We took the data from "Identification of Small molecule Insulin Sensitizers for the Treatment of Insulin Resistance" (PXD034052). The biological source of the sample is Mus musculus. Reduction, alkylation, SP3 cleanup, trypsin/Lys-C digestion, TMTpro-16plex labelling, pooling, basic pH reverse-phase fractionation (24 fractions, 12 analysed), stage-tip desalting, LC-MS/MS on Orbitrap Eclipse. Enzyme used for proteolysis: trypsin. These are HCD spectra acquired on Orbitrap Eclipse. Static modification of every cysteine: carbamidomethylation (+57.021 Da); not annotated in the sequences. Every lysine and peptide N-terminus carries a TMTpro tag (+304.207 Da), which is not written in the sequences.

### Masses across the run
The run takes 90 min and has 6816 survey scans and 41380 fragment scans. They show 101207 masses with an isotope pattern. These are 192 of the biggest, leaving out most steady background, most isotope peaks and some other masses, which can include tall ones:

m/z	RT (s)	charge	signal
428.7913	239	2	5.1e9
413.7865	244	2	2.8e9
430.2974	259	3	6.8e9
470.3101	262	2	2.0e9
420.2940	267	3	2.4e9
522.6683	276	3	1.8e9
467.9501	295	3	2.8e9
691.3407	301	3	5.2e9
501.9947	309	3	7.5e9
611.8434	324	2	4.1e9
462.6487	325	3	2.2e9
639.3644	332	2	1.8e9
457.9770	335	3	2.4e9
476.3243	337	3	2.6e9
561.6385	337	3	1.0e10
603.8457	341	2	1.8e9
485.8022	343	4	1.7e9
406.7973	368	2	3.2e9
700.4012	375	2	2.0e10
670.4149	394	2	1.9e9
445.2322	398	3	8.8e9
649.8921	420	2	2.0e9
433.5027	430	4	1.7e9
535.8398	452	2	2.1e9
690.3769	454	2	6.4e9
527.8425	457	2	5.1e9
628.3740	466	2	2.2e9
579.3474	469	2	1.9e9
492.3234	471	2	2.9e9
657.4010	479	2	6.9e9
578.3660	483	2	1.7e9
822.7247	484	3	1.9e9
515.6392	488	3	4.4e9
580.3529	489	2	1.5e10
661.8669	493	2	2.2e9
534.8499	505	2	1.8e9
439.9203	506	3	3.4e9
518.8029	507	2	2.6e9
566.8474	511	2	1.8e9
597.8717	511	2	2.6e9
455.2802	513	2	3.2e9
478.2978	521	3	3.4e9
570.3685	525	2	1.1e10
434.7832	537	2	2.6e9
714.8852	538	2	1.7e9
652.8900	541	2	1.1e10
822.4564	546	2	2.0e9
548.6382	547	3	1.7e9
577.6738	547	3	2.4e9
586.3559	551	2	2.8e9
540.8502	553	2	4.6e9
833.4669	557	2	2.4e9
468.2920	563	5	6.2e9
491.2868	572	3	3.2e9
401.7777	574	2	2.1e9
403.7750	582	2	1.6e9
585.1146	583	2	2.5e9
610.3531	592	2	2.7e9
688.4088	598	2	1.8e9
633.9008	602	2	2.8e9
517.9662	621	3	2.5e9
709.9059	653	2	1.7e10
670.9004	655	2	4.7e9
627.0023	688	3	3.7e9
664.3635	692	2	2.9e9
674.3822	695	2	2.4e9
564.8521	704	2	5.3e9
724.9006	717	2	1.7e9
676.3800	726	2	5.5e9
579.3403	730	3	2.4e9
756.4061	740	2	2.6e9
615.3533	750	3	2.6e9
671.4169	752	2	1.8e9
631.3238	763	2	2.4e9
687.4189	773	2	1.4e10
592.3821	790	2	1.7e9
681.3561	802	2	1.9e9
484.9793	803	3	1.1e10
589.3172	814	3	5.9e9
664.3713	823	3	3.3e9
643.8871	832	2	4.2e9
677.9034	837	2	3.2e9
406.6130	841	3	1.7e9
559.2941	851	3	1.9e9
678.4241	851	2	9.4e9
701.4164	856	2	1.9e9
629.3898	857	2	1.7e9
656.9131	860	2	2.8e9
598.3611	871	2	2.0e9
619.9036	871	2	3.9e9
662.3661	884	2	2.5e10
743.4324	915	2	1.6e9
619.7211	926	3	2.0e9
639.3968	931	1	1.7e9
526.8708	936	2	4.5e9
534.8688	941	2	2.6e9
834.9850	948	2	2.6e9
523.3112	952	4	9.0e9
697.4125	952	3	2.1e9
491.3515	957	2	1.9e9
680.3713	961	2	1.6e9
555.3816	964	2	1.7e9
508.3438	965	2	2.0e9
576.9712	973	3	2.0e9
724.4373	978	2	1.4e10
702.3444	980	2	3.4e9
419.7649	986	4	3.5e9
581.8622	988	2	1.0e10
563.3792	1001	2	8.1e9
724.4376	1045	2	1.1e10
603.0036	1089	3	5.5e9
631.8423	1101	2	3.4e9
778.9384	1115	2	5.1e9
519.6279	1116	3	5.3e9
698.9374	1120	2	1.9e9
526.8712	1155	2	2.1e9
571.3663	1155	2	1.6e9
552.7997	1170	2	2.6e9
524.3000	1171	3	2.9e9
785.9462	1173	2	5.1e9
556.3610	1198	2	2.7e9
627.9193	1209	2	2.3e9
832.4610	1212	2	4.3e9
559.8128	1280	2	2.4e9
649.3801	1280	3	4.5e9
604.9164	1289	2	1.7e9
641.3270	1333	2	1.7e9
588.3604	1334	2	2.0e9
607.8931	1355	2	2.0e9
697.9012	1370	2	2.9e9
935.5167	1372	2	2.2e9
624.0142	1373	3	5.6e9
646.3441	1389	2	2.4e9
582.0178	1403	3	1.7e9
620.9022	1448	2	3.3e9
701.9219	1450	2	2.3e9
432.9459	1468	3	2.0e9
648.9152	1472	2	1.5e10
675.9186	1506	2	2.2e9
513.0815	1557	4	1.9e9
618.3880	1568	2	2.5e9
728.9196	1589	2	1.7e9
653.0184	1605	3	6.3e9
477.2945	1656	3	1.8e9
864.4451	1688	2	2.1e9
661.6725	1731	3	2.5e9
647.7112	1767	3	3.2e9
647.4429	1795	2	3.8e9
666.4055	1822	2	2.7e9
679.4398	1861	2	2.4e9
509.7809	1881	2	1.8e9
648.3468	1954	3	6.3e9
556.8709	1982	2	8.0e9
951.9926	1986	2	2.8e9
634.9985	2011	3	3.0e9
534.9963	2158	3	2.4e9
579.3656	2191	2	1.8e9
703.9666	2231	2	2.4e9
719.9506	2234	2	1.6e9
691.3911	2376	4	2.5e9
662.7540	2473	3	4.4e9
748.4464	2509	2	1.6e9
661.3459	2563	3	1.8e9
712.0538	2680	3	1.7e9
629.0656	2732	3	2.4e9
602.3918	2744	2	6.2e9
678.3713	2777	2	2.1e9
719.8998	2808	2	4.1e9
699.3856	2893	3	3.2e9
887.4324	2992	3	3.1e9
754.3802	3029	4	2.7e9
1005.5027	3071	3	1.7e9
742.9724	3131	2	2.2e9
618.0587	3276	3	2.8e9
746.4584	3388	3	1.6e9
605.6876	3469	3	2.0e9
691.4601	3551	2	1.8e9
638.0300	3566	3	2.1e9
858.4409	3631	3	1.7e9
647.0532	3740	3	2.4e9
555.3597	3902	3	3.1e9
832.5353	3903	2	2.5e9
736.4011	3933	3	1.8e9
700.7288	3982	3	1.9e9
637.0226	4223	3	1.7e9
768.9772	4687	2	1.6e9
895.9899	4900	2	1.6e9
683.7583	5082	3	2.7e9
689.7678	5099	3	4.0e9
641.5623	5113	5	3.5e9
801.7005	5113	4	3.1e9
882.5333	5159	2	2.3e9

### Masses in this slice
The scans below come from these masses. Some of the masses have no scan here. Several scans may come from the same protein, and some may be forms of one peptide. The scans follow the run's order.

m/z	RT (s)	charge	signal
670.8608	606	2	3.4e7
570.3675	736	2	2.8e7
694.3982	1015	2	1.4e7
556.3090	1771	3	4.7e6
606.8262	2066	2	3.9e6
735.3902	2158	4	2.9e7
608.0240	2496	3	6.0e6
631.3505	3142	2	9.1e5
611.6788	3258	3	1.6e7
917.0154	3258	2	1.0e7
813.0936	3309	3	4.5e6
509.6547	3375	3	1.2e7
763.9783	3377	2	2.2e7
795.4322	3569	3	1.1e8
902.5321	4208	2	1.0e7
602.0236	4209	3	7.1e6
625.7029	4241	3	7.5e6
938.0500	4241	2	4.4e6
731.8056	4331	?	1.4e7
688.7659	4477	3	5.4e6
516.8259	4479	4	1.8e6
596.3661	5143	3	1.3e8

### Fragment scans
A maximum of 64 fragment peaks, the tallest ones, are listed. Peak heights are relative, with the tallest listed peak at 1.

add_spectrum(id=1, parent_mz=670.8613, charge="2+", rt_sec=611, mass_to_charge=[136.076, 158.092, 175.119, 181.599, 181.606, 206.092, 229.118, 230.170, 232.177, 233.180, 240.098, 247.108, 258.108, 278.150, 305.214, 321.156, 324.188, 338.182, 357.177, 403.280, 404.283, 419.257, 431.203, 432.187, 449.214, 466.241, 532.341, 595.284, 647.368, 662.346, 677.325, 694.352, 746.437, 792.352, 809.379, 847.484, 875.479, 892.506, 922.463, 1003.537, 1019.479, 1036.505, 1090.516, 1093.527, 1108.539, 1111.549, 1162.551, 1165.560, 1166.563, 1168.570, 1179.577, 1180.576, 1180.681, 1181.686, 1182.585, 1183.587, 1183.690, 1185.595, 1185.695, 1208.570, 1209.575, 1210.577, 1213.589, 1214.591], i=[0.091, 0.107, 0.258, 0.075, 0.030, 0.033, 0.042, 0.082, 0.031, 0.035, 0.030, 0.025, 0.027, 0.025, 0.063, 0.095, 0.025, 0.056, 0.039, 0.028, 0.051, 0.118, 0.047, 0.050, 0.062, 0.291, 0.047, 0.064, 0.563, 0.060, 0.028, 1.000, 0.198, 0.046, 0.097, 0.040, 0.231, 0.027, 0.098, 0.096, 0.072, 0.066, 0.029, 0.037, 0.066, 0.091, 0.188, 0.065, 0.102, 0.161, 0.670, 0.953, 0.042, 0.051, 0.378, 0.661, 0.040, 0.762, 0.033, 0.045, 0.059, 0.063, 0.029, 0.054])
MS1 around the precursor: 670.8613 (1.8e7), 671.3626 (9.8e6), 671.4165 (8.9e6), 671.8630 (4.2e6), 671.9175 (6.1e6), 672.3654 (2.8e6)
Suggested sequence: NLDVEQYR (0.99)
From: Glycerol-3-phosphate dehydrogenase, mitochondrial (Gpd2, Q64521)
Identified fragments: 694.352 is y5 | 647.368 is b3 | 466.241 is y3 | 175.119 is y1 | 875.479 is b5 | 746.437 is b4 | 419.257 is b1 | 158.092 is y1-NH3 | 922.463 is y7 | 809.379 is y6 | 1003.537 is b6 | 321.156 is y2-NH3 | 136.076 is imm. Y | 595.284 is y4 | 305.214 is intact tag | 449.214 is y3-NH3 | 662.346 is precursor-NH3^2 | 338.182 is y2 | 532.341 is b2 | 792.352 is y6-NH3 | 847.484 is a5 | 357.177 is VEQ internal | 677.325 is y5-NH3

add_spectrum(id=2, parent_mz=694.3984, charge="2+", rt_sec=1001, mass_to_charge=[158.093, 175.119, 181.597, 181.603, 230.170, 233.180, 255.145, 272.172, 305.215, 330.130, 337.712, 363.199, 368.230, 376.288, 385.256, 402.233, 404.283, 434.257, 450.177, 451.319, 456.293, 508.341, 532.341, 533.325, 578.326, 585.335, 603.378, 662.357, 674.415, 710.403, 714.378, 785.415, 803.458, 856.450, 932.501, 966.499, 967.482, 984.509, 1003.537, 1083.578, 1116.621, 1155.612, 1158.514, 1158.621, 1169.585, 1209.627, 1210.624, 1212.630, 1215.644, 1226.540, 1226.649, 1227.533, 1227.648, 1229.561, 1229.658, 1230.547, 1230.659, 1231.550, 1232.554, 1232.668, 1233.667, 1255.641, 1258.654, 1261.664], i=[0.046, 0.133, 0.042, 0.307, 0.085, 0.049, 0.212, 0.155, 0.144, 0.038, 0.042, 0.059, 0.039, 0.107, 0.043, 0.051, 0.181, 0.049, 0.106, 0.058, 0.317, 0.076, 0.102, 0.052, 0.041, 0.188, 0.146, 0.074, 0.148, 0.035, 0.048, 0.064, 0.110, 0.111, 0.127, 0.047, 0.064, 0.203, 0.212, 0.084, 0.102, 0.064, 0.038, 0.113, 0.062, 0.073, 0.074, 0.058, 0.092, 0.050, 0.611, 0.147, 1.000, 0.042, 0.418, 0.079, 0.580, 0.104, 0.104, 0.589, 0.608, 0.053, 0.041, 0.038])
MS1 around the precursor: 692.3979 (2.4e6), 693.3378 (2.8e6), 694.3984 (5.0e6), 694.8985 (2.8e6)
Suggested sequence: VQAAEEALPR (0.99)
From: Glycerol-3-phosphate dehydrogenase, mitochondrial (Gpd2, Q64521)
Identified fragments: 456.293 is y4 | 1003.537 is b7 | 255.145 is y2-NH3 | 984.509 is y9 | 585.335 is y5 | 404.283 is b1 | 272.172 is y2 | 674.415 is b4 | 603.378 is b3 | 305.215 is intact tag | 175.119 is y1 | 932.501 is b6 | 856.450 is y8 | 803.458 is b5 | 376.288 is a1 | 1116.621 is b8 | 532.341 is b2 | 785.415 is y7 | 967.482 is y9-NH3 | 714.378 is y6 | 966.499 is y9-H2O | 158.093 is y1-NH3 | 385.256 is y3 | 368.230 is y3-NH3 | 330.130 is AEE internal

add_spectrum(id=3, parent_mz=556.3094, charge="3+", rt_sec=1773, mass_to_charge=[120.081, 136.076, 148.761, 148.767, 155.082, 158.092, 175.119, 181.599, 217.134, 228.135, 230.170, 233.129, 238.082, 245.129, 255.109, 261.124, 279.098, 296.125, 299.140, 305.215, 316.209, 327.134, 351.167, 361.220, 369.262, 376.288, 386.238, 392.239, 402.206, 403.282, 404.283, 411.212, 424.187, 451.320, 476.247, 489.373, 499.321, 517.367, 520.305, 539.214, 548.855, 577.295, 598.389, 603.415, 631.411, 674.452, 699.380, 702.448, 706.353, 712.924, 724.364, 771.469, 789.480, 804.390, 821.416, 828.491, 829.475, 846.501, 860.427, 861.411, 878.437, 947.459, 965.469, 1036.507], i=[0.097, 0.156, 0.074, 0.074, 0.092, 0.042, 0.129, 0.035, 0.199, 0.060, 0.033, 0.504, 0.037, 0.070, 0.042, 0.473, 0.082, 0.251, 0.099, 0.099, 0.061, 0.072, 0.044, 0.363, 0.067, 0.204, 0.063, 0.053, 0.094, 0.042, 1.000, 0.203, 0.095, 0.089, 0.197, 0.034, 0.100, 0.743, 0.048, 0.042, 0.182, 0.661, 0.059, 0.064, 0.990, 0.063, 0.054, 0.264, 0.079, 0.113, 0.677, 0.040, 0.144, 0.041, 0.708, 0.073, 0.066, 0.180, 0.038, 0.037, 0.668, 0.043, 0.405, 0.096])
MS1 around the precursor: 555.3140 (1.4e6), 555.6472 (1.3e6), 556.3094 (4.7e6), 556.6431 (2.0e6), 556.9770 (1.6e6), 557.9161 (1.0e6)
Suggested sequence: VINASGPFTDSVR (0.99)
From: Glycerol-3-phosphate dehydrogenase, mitochondrial (Gpd2, Q64521)
Identified fragments: 404.283 is b1 | 631.411 is b3 | 517.367 is b2 | 821.416 is y7 | 724.364 is y6 | 878.437 is y8 | 577.295 is y5 | 965.469 is y9 | 361.220 is y3 | 702.448 is b4 | 376.288 is a1 | 411.212 is y7^2 | 217.134 is PF-CO internal | 476.247 is y4 | 846.501 is b6 | 789.480 is b5 | 175.119 is y1 | 305.215 is intact tag | 120.081 is imm. F | 1036.507 is y10 | 402.206 is y7-H2O^2 | 155.082 is GP internal | 706.353 is y6-H2O | 828.491 is b6-H2O | 245.129 is PF internal | 829.475 is b6-NH3 | 603.415 is a3 | 674.452 is a4 | 228.135 is IN internal | 947.459 is y9-H2O | 158.092 is y1-NH3 | 804.390 is y7-NH3 | 771.469 is b5-H2O | 860.427 is y8-H2O | 861.411 is y8-NH3 | 489.373 is a2

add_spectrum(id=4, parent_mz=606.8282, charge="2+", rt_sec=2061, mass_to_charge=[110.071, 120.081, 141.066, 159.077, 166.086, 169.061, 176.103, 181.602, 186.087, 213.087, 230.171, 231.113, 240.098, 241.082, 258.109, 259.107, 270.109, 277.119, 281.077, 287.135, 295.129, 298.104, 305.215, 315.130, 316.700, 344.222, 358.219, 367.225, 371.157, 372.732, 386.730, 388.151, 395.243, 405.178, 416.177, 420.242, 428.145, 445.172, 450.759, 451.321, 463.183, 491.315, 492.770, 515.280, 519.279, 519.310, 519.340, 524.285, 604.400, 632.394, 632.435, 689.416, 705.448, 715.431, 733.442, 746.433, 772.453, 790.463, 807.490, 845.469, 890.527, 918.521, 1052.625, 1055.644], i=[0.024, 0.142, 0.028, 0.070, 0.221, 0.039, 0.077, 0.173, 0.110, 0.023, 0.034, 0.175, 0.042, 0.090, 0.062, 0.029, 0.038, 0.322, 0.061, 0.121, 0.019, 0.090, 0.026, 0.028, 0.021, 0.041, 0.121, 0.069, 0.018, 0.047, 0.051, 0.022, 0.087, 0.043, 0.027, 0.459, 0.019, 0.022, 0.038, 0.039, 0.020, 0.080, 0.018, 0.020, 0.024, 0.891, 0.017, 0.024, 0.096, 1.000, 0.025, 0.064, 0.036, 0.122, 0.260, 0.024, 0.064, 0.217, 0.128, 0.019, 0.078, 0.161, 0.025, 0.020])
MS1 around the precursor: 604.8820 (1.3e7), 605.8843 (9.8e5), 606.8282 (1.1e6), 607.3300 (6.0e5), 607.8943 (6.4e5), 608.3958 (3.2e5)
Suggested sequence: DVLTGQEF (0.99)
From: Glycerol-3-phosphate dehydrogenase, mitochondrial (Gpd2, Q64521)
Identified fragments: 632.394 is b3 | 519.310 is b2 | 420.242 is b1 | 277.119 is y2-H2O | 733.442 is b4 | 166.086 is y1 | 790.463 is b5 | 918.521 is b6 | 120.081 is imm. F | 715.431 is b4-H2O | 287.135 is TGQ internal | 186.087 is GQ internal | 604.400 is a3 | 491.315 is a2 | 890.527 is a6 | 159.077 is TG internal | 772.453 is b5-H2O | 258.109 is QE internal | 405.178 is y3-H2O | 240.098 is QE-H2O internal | 705.448 is a4 | 315.130 is GQE internal | 141.066 is TG-H2O internal | 416.177 is TGQE internal | 305.215 is intact tag | 463.183 is y4-NH3 | 295.129 is y2

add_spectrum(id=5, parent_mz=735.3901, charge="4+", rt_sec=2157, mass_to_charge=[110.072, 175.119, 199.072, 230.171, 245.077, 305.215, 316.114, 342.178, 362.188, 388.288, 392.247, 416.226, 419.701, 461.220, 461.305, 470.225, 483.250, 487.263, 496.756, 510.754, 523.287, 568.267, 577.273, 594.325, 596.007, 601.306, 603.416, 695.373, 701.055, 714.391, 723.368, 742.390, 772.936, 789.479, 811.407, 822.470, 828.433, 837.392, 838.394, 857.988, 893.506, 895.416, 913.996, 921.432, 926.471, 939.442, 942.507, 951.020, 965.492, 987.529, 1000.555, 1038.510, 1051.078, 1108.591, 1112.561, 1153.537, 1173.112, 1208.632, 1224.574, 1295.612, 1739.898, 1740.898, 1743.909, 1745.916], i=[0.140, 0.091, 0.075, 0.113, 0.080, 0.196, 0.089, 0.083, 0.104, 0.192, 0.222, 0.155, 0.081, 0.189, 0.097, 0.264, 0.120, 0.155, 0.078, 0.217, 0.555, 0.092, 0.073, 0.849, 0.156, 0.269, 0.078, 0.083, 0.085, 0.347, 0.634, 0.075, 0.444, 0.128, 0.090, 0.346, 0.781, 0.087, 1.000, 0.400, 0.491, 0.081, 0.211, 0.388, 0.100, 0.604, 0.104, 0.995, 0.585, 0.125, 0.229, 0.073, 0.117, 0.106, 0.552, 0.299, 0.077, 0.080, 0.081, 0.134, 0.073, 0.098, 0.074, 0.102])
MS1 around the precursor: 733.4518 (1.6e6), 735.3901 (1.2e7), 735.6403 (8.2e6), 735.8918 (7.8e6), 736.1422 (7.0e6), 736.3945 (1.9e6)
Suggested sequence: SMAEDTVDAAVKFHNLNAGPSR (0.99)
From: Glycerol-3-phosphate dehydrogenase, mitochondrial (Gpd2, Q64521)
Identified fragments: 838.394 is b5 | 951.020 is y15^2 | 594.325 is b3 | 828.433 is y8 | 723.368 is b4 | 939.442 is b6 | 965.492 is y9 | 523.287 is b2 | 1112.561 is y10 | 893.506 is y14^2 | 772.936 is y11^2 | 857.988 is y13^2 | 921.432 is b6-H2O | 714.391 is y7 | 822.470 is y12^2 | 1153.537 is b8 | 601.306 is y6 | 1000.555 is y16^2 | 392.247 is b1 | 913.996 is b12^2 | 305.215 is intact tag | 596.007 is y14^3 | 416.226 is y4 | 487.263 is y5 | 110.072 is imm. H | 1295.612 is b10 | 987.529 is b13^2 | 483.250 is y9^2 | 1051.078 is y17^2 | 1108.591 is y18^2 | 942.507 is y15-NH3^2 | 175.119 is y1 | 811.407 is y8-NH3 | 316.114 is AED internal | 701.055 is y17^3 | 342.178 is y3-NH3 | 695.373 is a4 | 1224.574 is b9 | 245.077 is ED internal | 1208.632 is y20^2 | 603.416 is AVK internal | 1173.112 is y19^2 | 742.390 is b15^3 | 1038.510 is b7

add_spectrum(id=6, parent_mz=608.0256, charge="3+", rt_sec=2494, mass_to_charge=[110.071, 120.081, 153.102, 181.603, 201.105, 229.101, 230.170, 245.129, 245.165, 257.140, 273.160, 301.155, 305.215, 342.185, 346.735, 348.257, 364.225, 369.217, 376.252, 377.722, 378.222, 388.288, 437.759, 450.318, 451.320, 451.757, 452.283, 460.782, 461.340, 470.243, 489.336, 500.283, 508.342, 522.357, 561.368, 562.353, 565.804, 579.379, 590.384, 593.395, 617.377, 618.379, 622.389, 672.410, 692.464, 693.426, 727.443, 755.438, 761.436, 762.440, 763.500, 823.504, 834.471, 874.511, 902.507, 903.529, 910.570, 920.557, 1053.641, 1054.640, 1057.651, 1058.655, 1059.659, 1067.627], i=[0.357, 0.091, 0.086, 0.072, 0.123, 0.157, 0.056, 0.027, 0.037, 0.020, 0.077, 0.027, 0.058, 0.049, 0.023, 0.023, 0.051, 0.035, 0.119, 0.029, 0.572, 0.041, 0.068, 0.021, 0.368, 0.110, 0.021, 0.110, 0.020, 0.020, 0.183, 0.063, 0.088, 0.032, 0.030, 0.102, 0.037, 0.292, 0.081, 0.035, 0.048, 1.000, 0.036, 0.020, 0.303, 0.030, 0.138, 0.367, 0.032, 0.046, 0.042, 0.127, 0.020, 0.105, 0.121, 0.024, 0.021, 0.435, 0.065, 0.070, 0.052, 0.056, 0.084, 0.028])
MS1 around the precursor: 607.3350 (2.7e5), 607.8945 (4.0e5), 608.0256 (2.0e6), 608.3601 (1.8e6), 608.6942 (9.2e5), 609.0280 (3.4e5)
Suggested sequence: ALEHFPMLQK (0.99)
From: Glycerol-3-phosphate dehydrogenase, mitochondrial (Gpd2, Q64521)
Identified fragments: 618.379 is b3 | 378.222 is b4^2 | 920.557 is y5 | 451.320 is y1 | 755.438 is b4 | 110.071 is imm. H | 692.464 is y3 | 579.379 is y2 | 489.336 is b2 | 229.101 is PM internal | 727.443 is a4 | 823.504 is y4 | 201.105 is PM-CO internal | 902.507 is b5 | 376.252 is b1 | 460.782 is y5^2 | 451.757 is b5^2 | 874.511 is a5 | 562.353 is y2-NH3 | 120.081 is imm. F | 590.384 is a3 | 500.283 is b6^2 | 305.215 is intact tag | 342.185 is PML internal | 565.804 is b7^2 | 369.217 is b4-H2O^2 | 561.368 is y2-H2O | 1067.627 is y6 | 245.129 is FP internal | 903.529 is y5-NH3 | 346.735 is y3^2 | 348.257 is a1 | 461.340 is a2 | 470.243 is PMLQ internal

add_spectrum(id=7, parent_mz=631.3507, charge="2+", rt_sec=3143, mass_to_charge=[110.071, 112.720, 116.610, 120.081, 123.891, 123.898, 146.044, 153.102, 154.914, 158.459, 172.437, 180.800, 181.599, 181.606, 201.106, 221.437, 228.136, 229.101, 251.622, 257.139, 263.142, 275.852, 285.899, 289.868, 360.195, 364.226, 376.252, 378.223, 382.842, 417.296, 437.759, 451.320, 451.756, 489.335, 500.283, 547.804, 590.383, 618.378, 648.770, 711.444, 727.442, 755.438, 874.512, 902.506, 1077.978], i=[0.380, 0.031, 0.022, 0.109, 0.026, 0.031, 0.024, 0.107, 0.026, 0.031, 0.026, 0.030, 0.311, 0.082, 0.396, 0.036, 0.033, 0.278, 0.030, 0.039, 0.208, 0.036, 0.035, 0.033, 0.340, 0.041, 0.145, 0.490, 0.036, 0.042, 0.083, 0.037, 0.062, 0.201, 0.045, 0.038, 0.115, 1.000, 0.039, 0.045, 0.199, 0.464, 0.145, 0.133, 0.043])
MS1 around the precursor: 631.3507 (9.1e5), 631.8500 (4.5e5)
Compared with scan 6, the neutral mass is about 560.37 Da lighter. The peaks in common include that scan's b1, b2, b3, b4, b4^2, b5, b5^2 and b6^2. Shifted by that mass: that scan's y4 to 263.142 (y2 here), y5 to 360.195 (y3 here).
Suggested sequence: ALEHFPML (0.99)
From: Glycerol-3-phosphate dehydrogenase, mitochondrial (Gpd2, Q64521)
Identified fragments: 618.378 is b3 | 378.223 is b4^2 | 755.438 is b4 | 201.106 is PM-CO internal | 110.071 is imm. H | 360.195 is y3 | 229.101 is PM internal | 263.142 is y2 | 489.335 is b2 | 727.442 is a4 | 874.512 is a5 | 376.252 is b1 | 902.506 is b5 | 590.383 is a3 | 120.081 is imm. F | 451.756 is b5^2 | 500.283 is b6^2

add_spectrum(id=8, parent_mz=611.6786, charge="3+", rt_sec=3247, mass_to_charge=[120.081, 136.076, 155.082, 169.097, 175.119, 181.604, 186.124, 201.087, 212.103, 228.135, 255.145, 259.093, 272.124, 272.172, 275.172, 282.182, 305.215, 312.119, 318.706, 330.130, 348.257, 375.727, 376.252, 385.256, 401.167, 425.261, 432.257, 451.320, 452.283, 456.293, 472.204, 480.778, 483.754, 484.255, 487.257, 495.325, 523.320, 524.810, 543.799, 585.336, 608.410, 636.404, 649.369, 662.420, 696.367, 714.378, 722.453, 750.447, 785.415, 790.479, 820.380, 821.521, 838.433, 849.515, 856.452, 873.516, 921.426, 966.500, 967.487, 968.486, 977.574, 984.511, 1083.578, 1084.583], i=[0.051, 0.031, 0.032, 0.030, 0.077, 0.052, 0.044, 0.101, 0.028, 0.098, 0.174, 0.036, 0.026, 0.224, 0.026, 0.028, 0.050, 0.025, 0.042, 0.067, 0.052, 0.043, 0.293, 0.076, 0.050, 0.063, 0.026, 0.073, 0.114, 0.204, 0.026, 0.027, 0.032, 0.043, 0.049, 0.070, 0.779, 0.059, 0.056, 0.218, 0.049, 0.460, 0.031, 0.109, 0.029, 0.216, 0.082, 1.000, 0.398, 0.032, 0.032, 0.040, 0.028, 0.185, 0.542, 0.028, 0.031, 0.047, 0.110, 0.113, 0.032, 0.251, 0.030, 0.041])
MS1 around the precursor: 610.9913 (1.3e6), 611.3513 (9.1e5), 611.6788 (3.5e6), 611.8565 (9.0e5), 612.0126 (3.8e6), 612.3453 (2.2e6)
Against scan 2, this peptide measures about 445.23 Da heavier. Recurring here: that scan's y2, y3, y4, y5, y6, y7, y8 and y9. Shifted by that mass: scan 2's b1 to 849.515 (b5 here), b2 to 977.574 (b6 here).
Suggested sequence: AFLNVQAAEEALPR (0.99)
From: Glycerol-3-phosphate dehydrogenase, mitochondrial (Gpd2, Q64521)
Identified fragments: 750.447 is b4 | 523.320 is b2 | 856.452 is y8 | 636.404 is b3 | 785.415 is y7 | 376.252 is b1 | 984.511 is y9 | 272.172 is y2 | 585.336 is y5 | 714.378 is y6 | 456.293 is y4 | 849.515 is b5 | 255.145 is y2-NH3 | 968.486 is y9-NH3 iso1 | 967.487 is y9-NH3 | 201.087 is AE internal | 228.135 is LN internal | 722.453 is a4 | 175.119 is y1 | 385.256 is y3 | 495.325 is a2 | 330.130 is AEE internal | 348.257 is a1 | 120.081 is imm. F | 305.215 is intact tag | 401.167 is AAEE internal | 608.410 is a3 | 966.500 is y9-H2O | 821.521 is a5 | 259.093 is EE internal | 483.754 is y9-H2O^2 | 977.574 is b6 | 1083.578 is y10 | 696.367 is y6-H2O | 282.182 is ALP internal | 272.124 is AAE internal | 312.119 is AEE-H2O internal

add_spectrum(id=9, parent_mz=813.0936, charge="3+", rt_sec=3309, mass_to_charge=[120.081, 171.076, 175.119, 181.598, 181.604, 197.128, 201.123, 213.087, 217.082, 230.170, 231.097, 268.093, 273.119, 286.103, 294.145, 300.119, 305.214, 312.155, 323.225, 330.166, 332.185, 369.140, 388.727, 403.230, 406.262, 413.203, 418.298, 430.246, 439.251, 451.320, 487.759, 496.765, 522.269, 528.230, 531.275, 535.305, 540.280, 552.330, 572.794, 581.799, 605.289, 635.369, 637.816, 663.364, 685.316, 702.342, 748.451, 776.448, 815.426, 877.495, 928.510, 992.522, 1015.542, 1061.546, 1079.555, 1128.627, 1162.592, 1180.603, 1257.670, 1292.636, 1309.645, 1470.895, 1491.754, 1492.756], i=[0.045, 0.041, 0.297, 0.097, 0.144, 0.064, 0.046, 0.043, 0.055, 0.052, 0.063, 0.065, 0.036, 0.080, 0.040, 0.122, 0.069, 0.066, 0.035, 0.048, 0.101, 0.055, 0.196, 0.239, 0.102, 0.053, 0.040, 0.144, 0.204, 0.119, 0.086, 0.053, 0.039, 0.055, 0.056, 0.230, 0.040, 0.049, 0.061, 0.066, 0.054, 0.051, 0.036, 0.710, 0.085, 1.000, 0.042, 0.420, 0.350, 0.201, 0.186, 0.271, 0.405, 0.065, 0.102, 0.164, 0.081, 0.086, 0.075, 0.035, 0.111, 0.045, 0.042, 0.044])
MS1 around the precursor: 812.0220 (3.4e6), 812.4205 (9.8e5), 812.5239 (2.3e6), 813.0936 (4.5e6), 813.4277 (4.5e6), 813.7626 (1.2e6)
Suggested sequence: TEQLTDSTEISLLPSDIDR (0.99)
From: Glycerol-3-phosphate dehydrogenase, mitochondrial (Gpd2, Q64521)
Identified fragments: 702.342 is y6 | 663.364 is b3 | 776.448 is b4 | 1015.542 is y9 | 815.426 is y7 | 175.119 is y1 | 992.522 is b6 | 403.230 is y3 | 535.305 is b2 | 877.495 is b5 | 928.510 is y8 | 1128.627 is y10 | 300.119 is PSD internal | 1309.645 is b9 | 406.262 is b1 | 1079.555 is b7 | 1180.603 is b8 | 685.316 is y6-NH3 | 1162.592 is b8-H2O | 1257.670 is y11 | 305.214 is intact tag | 312.155 is LTD-H2O internal | 1061.546 is b7-H2O | 231.097 is TE internal | 528.230 is PSDID internal | 217.082 is TD internal | 605.289 is y5 | 413.203 is LPSD internal | 635.369 is a3 | 330.166 is LTD internal | 201.123 is IS internal | 1492.756 is b11-H2O iso1 | 213.087 is TE-H2O internal | 1491.754 is b11-H2O | 748.451 is a4 | 294.145 is y5-H2O^2 | 273.119 is y2-NH3

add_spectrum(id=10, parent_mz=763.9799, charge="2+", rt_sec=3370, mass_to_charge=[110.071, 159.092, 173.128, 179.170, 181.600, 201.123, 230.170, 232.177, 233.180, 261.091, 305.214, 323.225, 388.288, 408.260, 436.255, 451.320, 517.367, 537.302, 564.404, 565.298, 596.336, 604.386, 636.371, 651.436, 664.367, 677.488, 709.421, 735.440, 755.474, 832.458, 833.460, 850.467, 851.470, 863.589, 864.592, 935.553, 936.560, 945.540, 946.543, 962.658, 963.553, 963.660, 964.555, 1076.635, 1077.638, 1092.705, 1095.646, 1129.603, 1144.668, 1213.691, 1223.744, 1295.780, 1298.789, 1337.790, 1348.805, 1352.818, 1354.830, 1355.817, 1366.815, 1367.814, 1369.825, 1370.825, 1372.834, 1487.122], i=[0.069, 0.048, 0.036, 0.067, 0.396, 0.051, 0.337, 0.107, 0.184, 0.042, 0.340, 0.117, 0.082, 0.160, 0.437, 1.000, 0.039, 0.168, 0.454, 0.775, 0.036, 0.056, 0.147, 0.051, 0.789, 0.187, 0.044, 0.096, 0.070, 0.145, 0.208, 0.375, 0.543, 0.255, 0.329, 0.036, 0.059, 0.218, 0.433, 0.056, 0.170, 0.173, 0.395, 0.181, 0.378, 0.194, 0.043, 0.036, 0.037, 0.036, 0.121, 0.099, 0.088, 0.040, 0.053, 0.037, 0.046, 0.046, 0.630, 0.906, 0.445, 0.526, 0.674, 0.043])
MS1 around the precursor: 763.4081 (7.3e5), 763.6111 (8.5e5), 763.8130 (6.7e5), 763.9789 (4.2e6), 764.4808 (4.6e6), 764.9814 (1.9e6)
Suggested sequence: MEVVSLLK (0.99)
From: Glycerol-3-phosphate dehydrogenase, mitochondrial (Gpd2, Q64521)
Identified fragments: 451.320 is y1 | 664.367 is b3 | 565.298 is b2 | 564.404 is y2 | 436.255 is b1 | 850.467 is b5 | 305.214 is intact tag | 863.589 is y5 | 945.540 is b6-H2O | 677.488 is y3 | 1076.635 is b7 | 963.553 is b6 | 537.302 is a2 | 408.260 is a1 | 636.371 is a3 | 832.458 is b5-H2O | 962.658 is y6 | 935.553 is a6

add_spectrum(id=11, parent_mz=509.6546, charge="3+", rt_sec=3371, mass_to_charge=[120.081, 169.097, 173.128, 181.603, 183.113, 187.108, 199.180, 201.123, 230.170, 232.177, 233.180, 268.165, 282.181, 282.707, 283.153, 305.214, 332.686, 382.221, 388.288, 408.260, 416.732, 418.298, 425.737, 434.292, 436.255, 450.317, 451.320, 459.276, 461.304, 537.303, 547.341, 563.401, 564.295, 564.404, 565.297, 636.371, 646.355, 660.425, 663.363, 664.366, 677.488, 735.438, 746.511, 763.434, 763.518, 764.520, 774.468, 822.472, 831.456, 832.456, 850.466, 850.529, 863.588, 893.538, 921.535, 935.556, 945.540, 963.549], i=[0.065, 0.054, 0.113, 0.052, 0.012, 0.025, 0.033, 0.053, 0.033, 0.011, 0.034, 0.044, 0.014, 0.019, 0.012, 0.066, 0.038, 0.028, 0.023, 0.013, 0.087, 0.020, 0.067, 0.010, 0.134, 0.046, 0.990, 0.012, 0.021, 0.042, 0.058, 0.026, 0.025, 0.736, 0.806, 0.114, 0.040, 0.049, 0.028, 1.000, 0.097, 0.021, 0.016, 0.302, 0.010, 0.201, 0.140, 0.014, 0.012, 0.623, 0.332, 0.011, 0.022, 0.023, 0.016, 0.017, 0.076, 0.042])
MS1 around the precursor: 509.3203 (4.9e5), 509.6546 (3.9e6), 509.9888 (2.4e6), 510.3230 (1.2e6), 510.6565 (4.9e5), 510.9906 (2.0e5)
Same neutral mass as scan 10, in a different charge state and at about the same time. The peaks in common include scan 10's b2, b3, b5, b6, y1, y2, y3 and y5.
Suggested sequence: MEVVSLLK (0.99)
From: Glycerol-3-phosphate dehydrogenase, mitochondrial (Gpd2, Q64521)
Identified fragments: 664.366 is b3 | 451.320 is y1 | 565.297 is b2 | 564.404 is y2 | 832.456 is b5-H2O | 850.466 is b5 | 763.434 is b4 | 764.520 is y4 | 436.255 is b1 | 636.371 is a3 | 173.128 is SL-CO internal | 677.488 is y3 | 945.540 is b6-H2O | 305.214 is intact tag | 169.097 is VS-H2O internal | 201.123 is SL internal | 963.549 is b6 | 537.303 is a2 | 646.355 is b3-H2O | 187.108 is VS internal | 863.588 is y5 | 735.438 is a4 | 282.707 is y2^2 | 935.556 is a6 | 746.511 is y4-H2O | 822.472 is a5 | 408.260 is a1 | 183.113 is SL-H2O internal | 434.292 is y1-NH3

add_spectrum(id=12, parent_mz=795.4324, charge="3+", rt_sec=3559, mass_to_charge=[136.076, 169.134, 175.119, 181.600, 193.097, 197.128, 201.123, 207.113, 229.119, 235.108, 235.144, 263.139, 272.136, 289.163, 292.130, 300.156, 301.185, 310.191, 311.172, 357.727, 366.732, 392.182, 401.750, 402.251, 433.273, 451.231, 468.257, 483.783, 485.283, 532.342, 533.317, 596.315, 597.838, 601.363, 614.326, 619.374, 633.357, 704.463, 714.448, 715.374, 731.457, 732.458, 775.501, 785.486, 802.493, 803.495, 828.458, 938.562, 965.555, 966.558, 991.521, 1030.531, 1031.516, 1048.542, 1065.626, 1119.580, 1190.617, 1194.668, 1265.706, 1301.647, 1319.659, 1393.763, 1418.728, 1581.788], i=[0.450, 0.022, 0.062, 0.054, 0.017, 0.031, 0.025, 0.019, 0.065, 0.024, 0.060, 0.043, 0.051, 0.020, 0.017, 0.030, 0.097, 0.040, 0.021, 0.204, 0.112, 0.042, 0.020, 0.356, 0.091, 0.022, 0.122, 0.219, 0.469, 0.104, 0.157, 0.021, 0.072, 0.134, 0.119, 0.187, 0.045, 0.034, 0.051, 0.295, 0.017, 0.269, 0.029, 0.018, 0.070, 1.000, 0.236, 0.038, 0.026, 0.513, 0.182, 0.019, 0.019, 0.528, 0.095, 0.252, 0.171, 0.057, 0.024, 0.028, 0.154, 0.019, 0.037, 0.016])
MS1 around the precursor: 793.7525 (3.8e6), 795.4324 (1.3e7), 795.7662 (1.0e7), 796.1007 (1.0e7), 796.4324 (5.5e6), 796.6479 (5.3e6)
Suggested sequence: QVSLAYVEAAGYLTEPVNR (0.99)
From: Glycerol-3-phosphate dehydrogenase, mitochondrial (Gpd2, Q64521)
Identified fragments: 803.495 is b5 | 1048.542 is y9 | 966.558 is b6 | 485.283 is y4 | 136.076 is imm. Y | 715.374 is y6 | 732.458 is b4 | 1119.580 is y10 | 828.458 is y7 | 619.374 is b3 | 991.521 is y8 | 1190.617 is y11 | 1319.659 is y12 | 601.363 is b3-H2O | 468.257 is y4-NH3 | 614.326 is y5 | 532.342 is b2 | 1065.626 is b7 | 433.273 is b1 | 229.119 is VE internal | 175.119 is y1 | 235.144 is YV-CO internal | 1194.668 is b8 | 272.136 is y2-NH3 | 714.448 is b4-H2O | 263.139 is YV internal | 392.182 is YVE internal | 938.562 is a6 | 1418.728 is y13 | 704.463 is a4 | 197.128 is PV internal | 300.156 is VEA internal | 775.501 is a5 | 1301.647 is y12-H2O | 201.123 is SL internal | 1265.706 is b9 | 235.108 is AY internal | 169.134 is PV-CO internal | 596.315 is y5-H2O | 311.172 is PVN internal | 289.163 is y2 | 1393.763 is b11 | 1031.516 is y9-NH3 | 207.113 is AY-CO internal | 1030.531 is y9-H2O | 785.486 is b5-H2O | 292.130 is AGY internal | 1581.788 is y14

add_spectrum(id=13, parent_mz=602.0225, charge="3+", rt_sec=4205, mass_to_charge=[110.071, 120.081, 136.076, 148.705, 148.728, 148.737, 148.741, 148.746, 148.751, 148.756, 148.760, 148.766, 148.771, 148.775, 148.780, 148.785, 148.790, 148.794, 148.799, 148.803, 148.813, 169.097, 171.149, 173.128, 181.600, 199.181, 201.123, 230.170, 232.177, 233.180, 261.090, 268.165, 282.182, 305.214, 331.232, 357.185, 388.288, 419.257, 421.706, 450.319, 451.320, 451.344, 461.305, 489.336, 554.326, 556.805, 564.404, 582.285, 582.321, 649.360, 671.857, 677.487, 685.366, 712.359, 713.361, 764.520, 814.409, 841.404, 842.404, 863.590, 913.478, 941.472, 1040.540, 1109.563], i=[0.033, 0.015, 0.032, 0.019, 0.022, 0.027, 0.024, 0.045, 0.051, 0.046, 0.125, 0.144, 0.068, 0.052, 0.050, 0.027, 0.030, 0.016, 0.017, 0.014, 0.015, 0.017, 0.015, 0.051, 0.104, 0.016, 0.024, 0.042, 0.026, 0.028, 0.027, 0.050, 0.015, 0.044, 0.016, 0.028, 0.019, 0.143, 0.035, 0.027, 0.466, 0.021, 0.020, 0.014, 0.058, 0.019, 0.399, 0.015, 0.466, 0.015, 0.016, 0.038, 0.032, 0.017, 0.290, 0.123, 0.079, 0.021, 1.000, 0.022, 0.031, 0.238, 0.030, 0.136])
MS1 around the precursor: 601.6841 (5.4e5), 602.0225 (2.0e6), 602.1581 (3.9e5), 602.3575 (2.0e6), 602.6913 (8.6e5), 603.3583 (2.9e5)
Against scan 10, the neutral mass is about 277.10 Da heavier. The peaks in common include scan 10's y1, y2, y3 and y5. Shifted by that mass: scan 10's b1 to 713.361 (b3 here), b2 to 842.404 (b4 here), b3 to 941.472 (b5 here).
Suggested sequence: NYMEVVSLLK (0.99)
From: Glycerol-3-phosphate dehydrogenase, mitochondrial (Gpd2, Q64521)
Identified fragments: 842.404 is b4 | 582.321 is b2 | 451.320 is y1 | 564.404 is y2 | 713.361 is b3 | 941.472 is b5 | 419.257 is b1 | 1109.563 is b7-H2O | 764.520 is y4 | 814.409 is a4 | 554.326 is a2 | 173.128 is SL-CO internal | 305.214 is intact tag | 677.487 is y3 | 685.366 is a3 | 136.076 is imm. Y | 913.478 is a5 | 1040.540 is b6 | 261.090 is ME internal | 201.123 is SL internal | 863.590 is y5

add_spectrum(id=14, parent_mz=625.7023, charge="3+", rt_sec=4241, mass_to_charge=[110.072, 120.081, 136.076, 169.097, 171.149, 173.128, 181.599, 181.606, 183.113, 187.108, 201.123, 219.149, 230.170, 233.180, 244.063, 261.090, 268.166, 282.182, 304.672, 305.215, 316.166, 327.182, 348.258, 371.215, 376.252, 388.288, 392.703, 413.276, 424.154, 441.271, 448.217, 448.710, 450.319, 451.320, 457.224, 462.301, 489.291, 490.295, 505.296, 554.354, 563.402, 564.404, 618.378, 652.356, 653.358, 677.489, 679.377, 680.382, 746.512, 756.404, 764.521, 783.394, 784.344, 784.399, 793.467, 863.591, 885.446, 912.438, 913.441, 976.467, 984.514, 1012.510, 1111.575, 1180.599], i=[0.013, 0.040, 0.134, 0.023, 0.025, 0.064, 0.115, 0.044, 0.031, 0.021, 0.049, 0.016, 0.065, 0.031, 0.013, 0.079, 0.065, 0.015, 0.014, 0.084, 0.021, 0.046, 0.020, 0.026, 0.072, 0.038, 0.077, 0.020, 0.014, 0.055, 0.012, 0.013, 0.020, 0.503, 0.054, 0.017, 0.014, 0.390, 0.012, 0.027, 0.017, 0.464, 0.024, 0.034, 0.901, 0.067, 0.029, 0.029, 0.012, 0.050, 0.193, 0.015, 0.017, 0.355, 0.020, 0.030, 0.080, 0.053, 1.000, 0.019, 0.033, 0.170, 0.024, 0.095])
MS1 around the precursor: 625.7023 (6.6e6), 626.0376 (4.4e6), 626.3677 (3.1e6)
Compared with scan 13, this peptide measures about 71.04 Da heavier. Recurring here: scan 13's y1, y2, y3, y4 and y5. Moved by the same mass: scan 13's b1 to 490.295 (b2 here), b2 to 653.358 (b3 here), b3 to 784.399 (b4 here), b4 to 913.441 (b5 here), b5 to 1012.510 (b6 here).
Suggested sequence: ANYMEVVSLLK (0.99)
From: Glycerol-3-phosphate dehydrogenase, mitochondrial (Gpd2, Q64521)
Identified fragments: 913.441 is b5 | 653.358 is b3 | 451.320 is y1 | 564.404 is y2 | 490.295 is b2 | 784.399 is b4 | 764.521 is y4 | 1012.510 is b6 | 136.076 is imm. Y | 1180.599 is b8-H2O | 305.215 is intact tag | 885.446 is a5 | 261.090 is ME internal | 376.252 is b1 | 677.489 is y3 | 173.128 is SL-CO internal | 756.404 is a4 | 201.123 is SL internal | 984.514 is a6 | 183.113 is SL-H2O internal | 863.591 is y5 | 1111.575 is b7 | 169.097 is VS-H2O internal | 187.108 is VS internal | 348.258 is a1 | 413.276 is VSLL internal | 462.301 is a2 | 424.154 is YME internal | 746.512 is y4-H2O

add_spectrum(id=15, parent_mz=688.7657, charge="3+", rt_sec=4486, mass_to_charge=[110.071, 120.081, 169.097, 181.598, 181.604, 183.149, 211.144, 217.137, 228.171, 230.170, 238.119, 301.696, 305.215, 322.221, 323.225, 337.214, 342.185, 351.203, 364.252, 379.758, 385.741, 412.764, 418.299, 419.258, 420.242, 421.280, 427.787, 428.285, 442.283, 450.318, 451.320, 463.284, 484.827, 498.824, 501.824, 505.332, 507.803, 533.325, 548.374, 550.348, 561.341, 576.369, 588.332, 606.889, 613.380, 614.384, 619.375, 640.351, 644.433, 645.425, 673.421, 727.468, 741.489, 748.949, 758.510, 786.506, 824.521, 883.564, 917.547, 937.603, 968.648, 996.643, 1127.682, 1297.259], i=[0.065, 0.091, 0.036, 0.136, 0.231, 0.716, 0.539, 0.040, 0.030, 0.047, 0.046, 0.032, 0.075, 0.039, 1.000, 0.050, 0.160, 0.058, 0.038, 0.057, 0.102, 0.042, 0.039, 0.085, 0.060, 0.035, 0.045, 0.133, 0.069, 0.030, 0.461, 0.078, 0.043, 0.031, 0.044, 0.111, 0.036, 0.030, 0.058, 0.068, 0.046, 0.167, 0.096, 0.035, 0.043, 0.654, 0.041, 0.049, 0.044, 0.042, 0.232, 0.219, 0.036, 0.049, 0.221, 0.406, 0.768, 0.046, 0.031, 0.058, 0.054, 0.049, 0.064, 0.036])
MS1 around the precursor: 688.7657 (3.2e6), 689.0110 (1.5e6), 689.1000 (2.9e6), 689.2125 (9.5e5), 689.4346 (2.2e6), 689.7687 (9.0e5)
Suggested sequence: LSAPLPIMLPLYK (0.99)
From: Glycerol-3-phosphate dehydrogenase, mitochondrial (Gpd2, Q64521)
Identified fragments: 824.521 is y4 | 614.384 is y2 | 451.320 is y1 | 786.506 is b5 | 673.421 is b4 | 758.510 is a5 | 727.468 is y3 | 576.369 is b3 | 342.185 is PIM internal | 505.332 is b2 | 305.215 is intact tag | 1127.682 is b8 | 548.374 is a3 | 937.603 is y5 | 968.648 is a7 | 996.643 is b7 | 883.564 is b6 | 412.764 is y4^2 | 645.425 is a4 | 418.299 is b1 | 421.280 is PLPI internal

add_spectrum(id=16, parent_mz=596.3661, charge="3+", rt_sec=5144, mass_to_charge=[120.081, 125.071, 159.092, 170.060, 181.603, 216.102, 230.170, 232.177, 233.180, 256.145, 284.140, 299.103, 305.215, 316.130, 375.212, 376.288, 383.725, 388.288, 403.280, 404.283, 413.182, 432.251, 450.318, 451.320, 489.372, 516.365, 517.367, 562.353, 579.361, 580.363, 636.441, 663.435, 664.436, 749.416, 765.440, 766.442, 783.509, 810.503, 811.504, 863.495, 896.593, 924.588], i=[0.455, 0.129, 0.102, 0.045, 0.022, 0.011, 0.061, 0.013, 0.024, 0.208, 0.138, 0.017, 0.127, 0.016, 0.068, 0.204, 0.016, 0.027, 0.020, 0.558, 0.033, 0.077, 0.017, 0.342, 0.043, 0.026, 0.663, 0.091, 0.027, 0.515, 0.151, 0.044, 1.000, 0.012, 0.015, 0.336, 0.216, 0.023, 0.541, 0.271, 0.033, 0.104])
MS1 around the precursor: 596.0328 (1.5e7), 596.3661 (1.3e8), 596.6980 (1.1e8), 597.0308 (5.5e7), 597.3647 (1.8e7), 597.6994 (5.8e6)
Suggested sequence: VIFFLPWEK (0.99)
From: Glycerol-3-phosphate dehydrogenase, mitochondrial (Gpd2, Q64521)
Identified fragments: 664.436 is b3 | 517.367 is b2 | 404.283 is b1 | 811.504 is b4 | 580.363 is y2 | 120.081 is imm. F | 451.320 is y1 | 766.442 is y3 | 863.495 is y4 | 783.509 is a4 | 256.145 is PW-CO internal | 376.288 is a1 | 636.441 is a3 | 284.140 is PW internal | 305.215 is intact tag | 924.588 is b5 | 159.092 is imm. W | 562.353 is y2-H2O | 432.251 is y4^2 | 375.212 is y3-NH3^2 | 489.372 is a2 | 896.593 is a5 | 413.182 is PWE internal | 383.725 is y3^2 | 316.130 is WE internal | 749.416 is y3-NH3

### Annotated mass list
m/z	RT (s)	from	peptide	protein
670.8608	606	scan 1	NLDVEQYR	Gpd2
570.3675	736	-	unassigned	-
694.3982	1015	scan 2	VQAAEEALPR	Gpd2
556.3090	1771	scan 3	VINASGPFTDSVR	Gpd2
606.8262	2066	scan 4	DVLTGQEF	Gpd2
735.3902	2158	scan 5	SMAEDTVDAAVKFHNLNAGPSR	Gpd2
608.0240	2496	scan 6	ALEHFPMLQK	Gpd2
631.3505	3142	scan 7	ALEHFPML	Gpd2
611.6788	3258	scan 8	AFLNVQAAEEALPR	Gpd2
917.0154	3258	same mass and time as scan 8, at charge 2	AFLNVQAAEEALPR	Gpd2
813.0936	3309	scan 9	TEQLTDSTEISLLPSDIDR	Gpd2
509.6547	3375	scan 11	MEVVSLLK	Gpd2
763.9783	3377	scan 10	MEVVSLLK	Gpd2
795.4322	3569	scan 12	QVSLAYVEAAGYLTEPVNR	Gpd2
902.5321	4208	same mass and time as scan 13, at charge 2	NYMEVVSLLK	Gpd2
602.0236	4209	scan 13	NYMEVVSLLK	Gpd2
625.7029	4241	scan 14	ANYMEVVSLLK	Gpd2
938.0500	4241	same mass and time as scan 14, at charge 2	ANYMEVVSLLK	Gpd2
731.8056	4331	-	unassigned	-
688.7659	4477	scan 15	LSAPLPIMLPLYK	Gpd2
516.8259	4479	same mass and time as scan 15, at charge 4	LSAPLPIMLPLYK	Gpd2
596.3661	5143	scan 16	VIFFLPWEK	Gpd2

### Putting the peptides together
- Scans 1, 2, 3, 4, 5, 6, 7, 8, 9, 10, 11, 12, 13, 14, 15 and 16: 15 peptides of Glycerol-3-phosphate dehydrogenase, mitochondrial (Gpd2, Q64521). These scans cover residues 34-52, 128-135, 154-166, 200-209, 244-254, 272-279, 286-298, 340-348, 442-463, 559-572 and 609-627 of its 727 residues.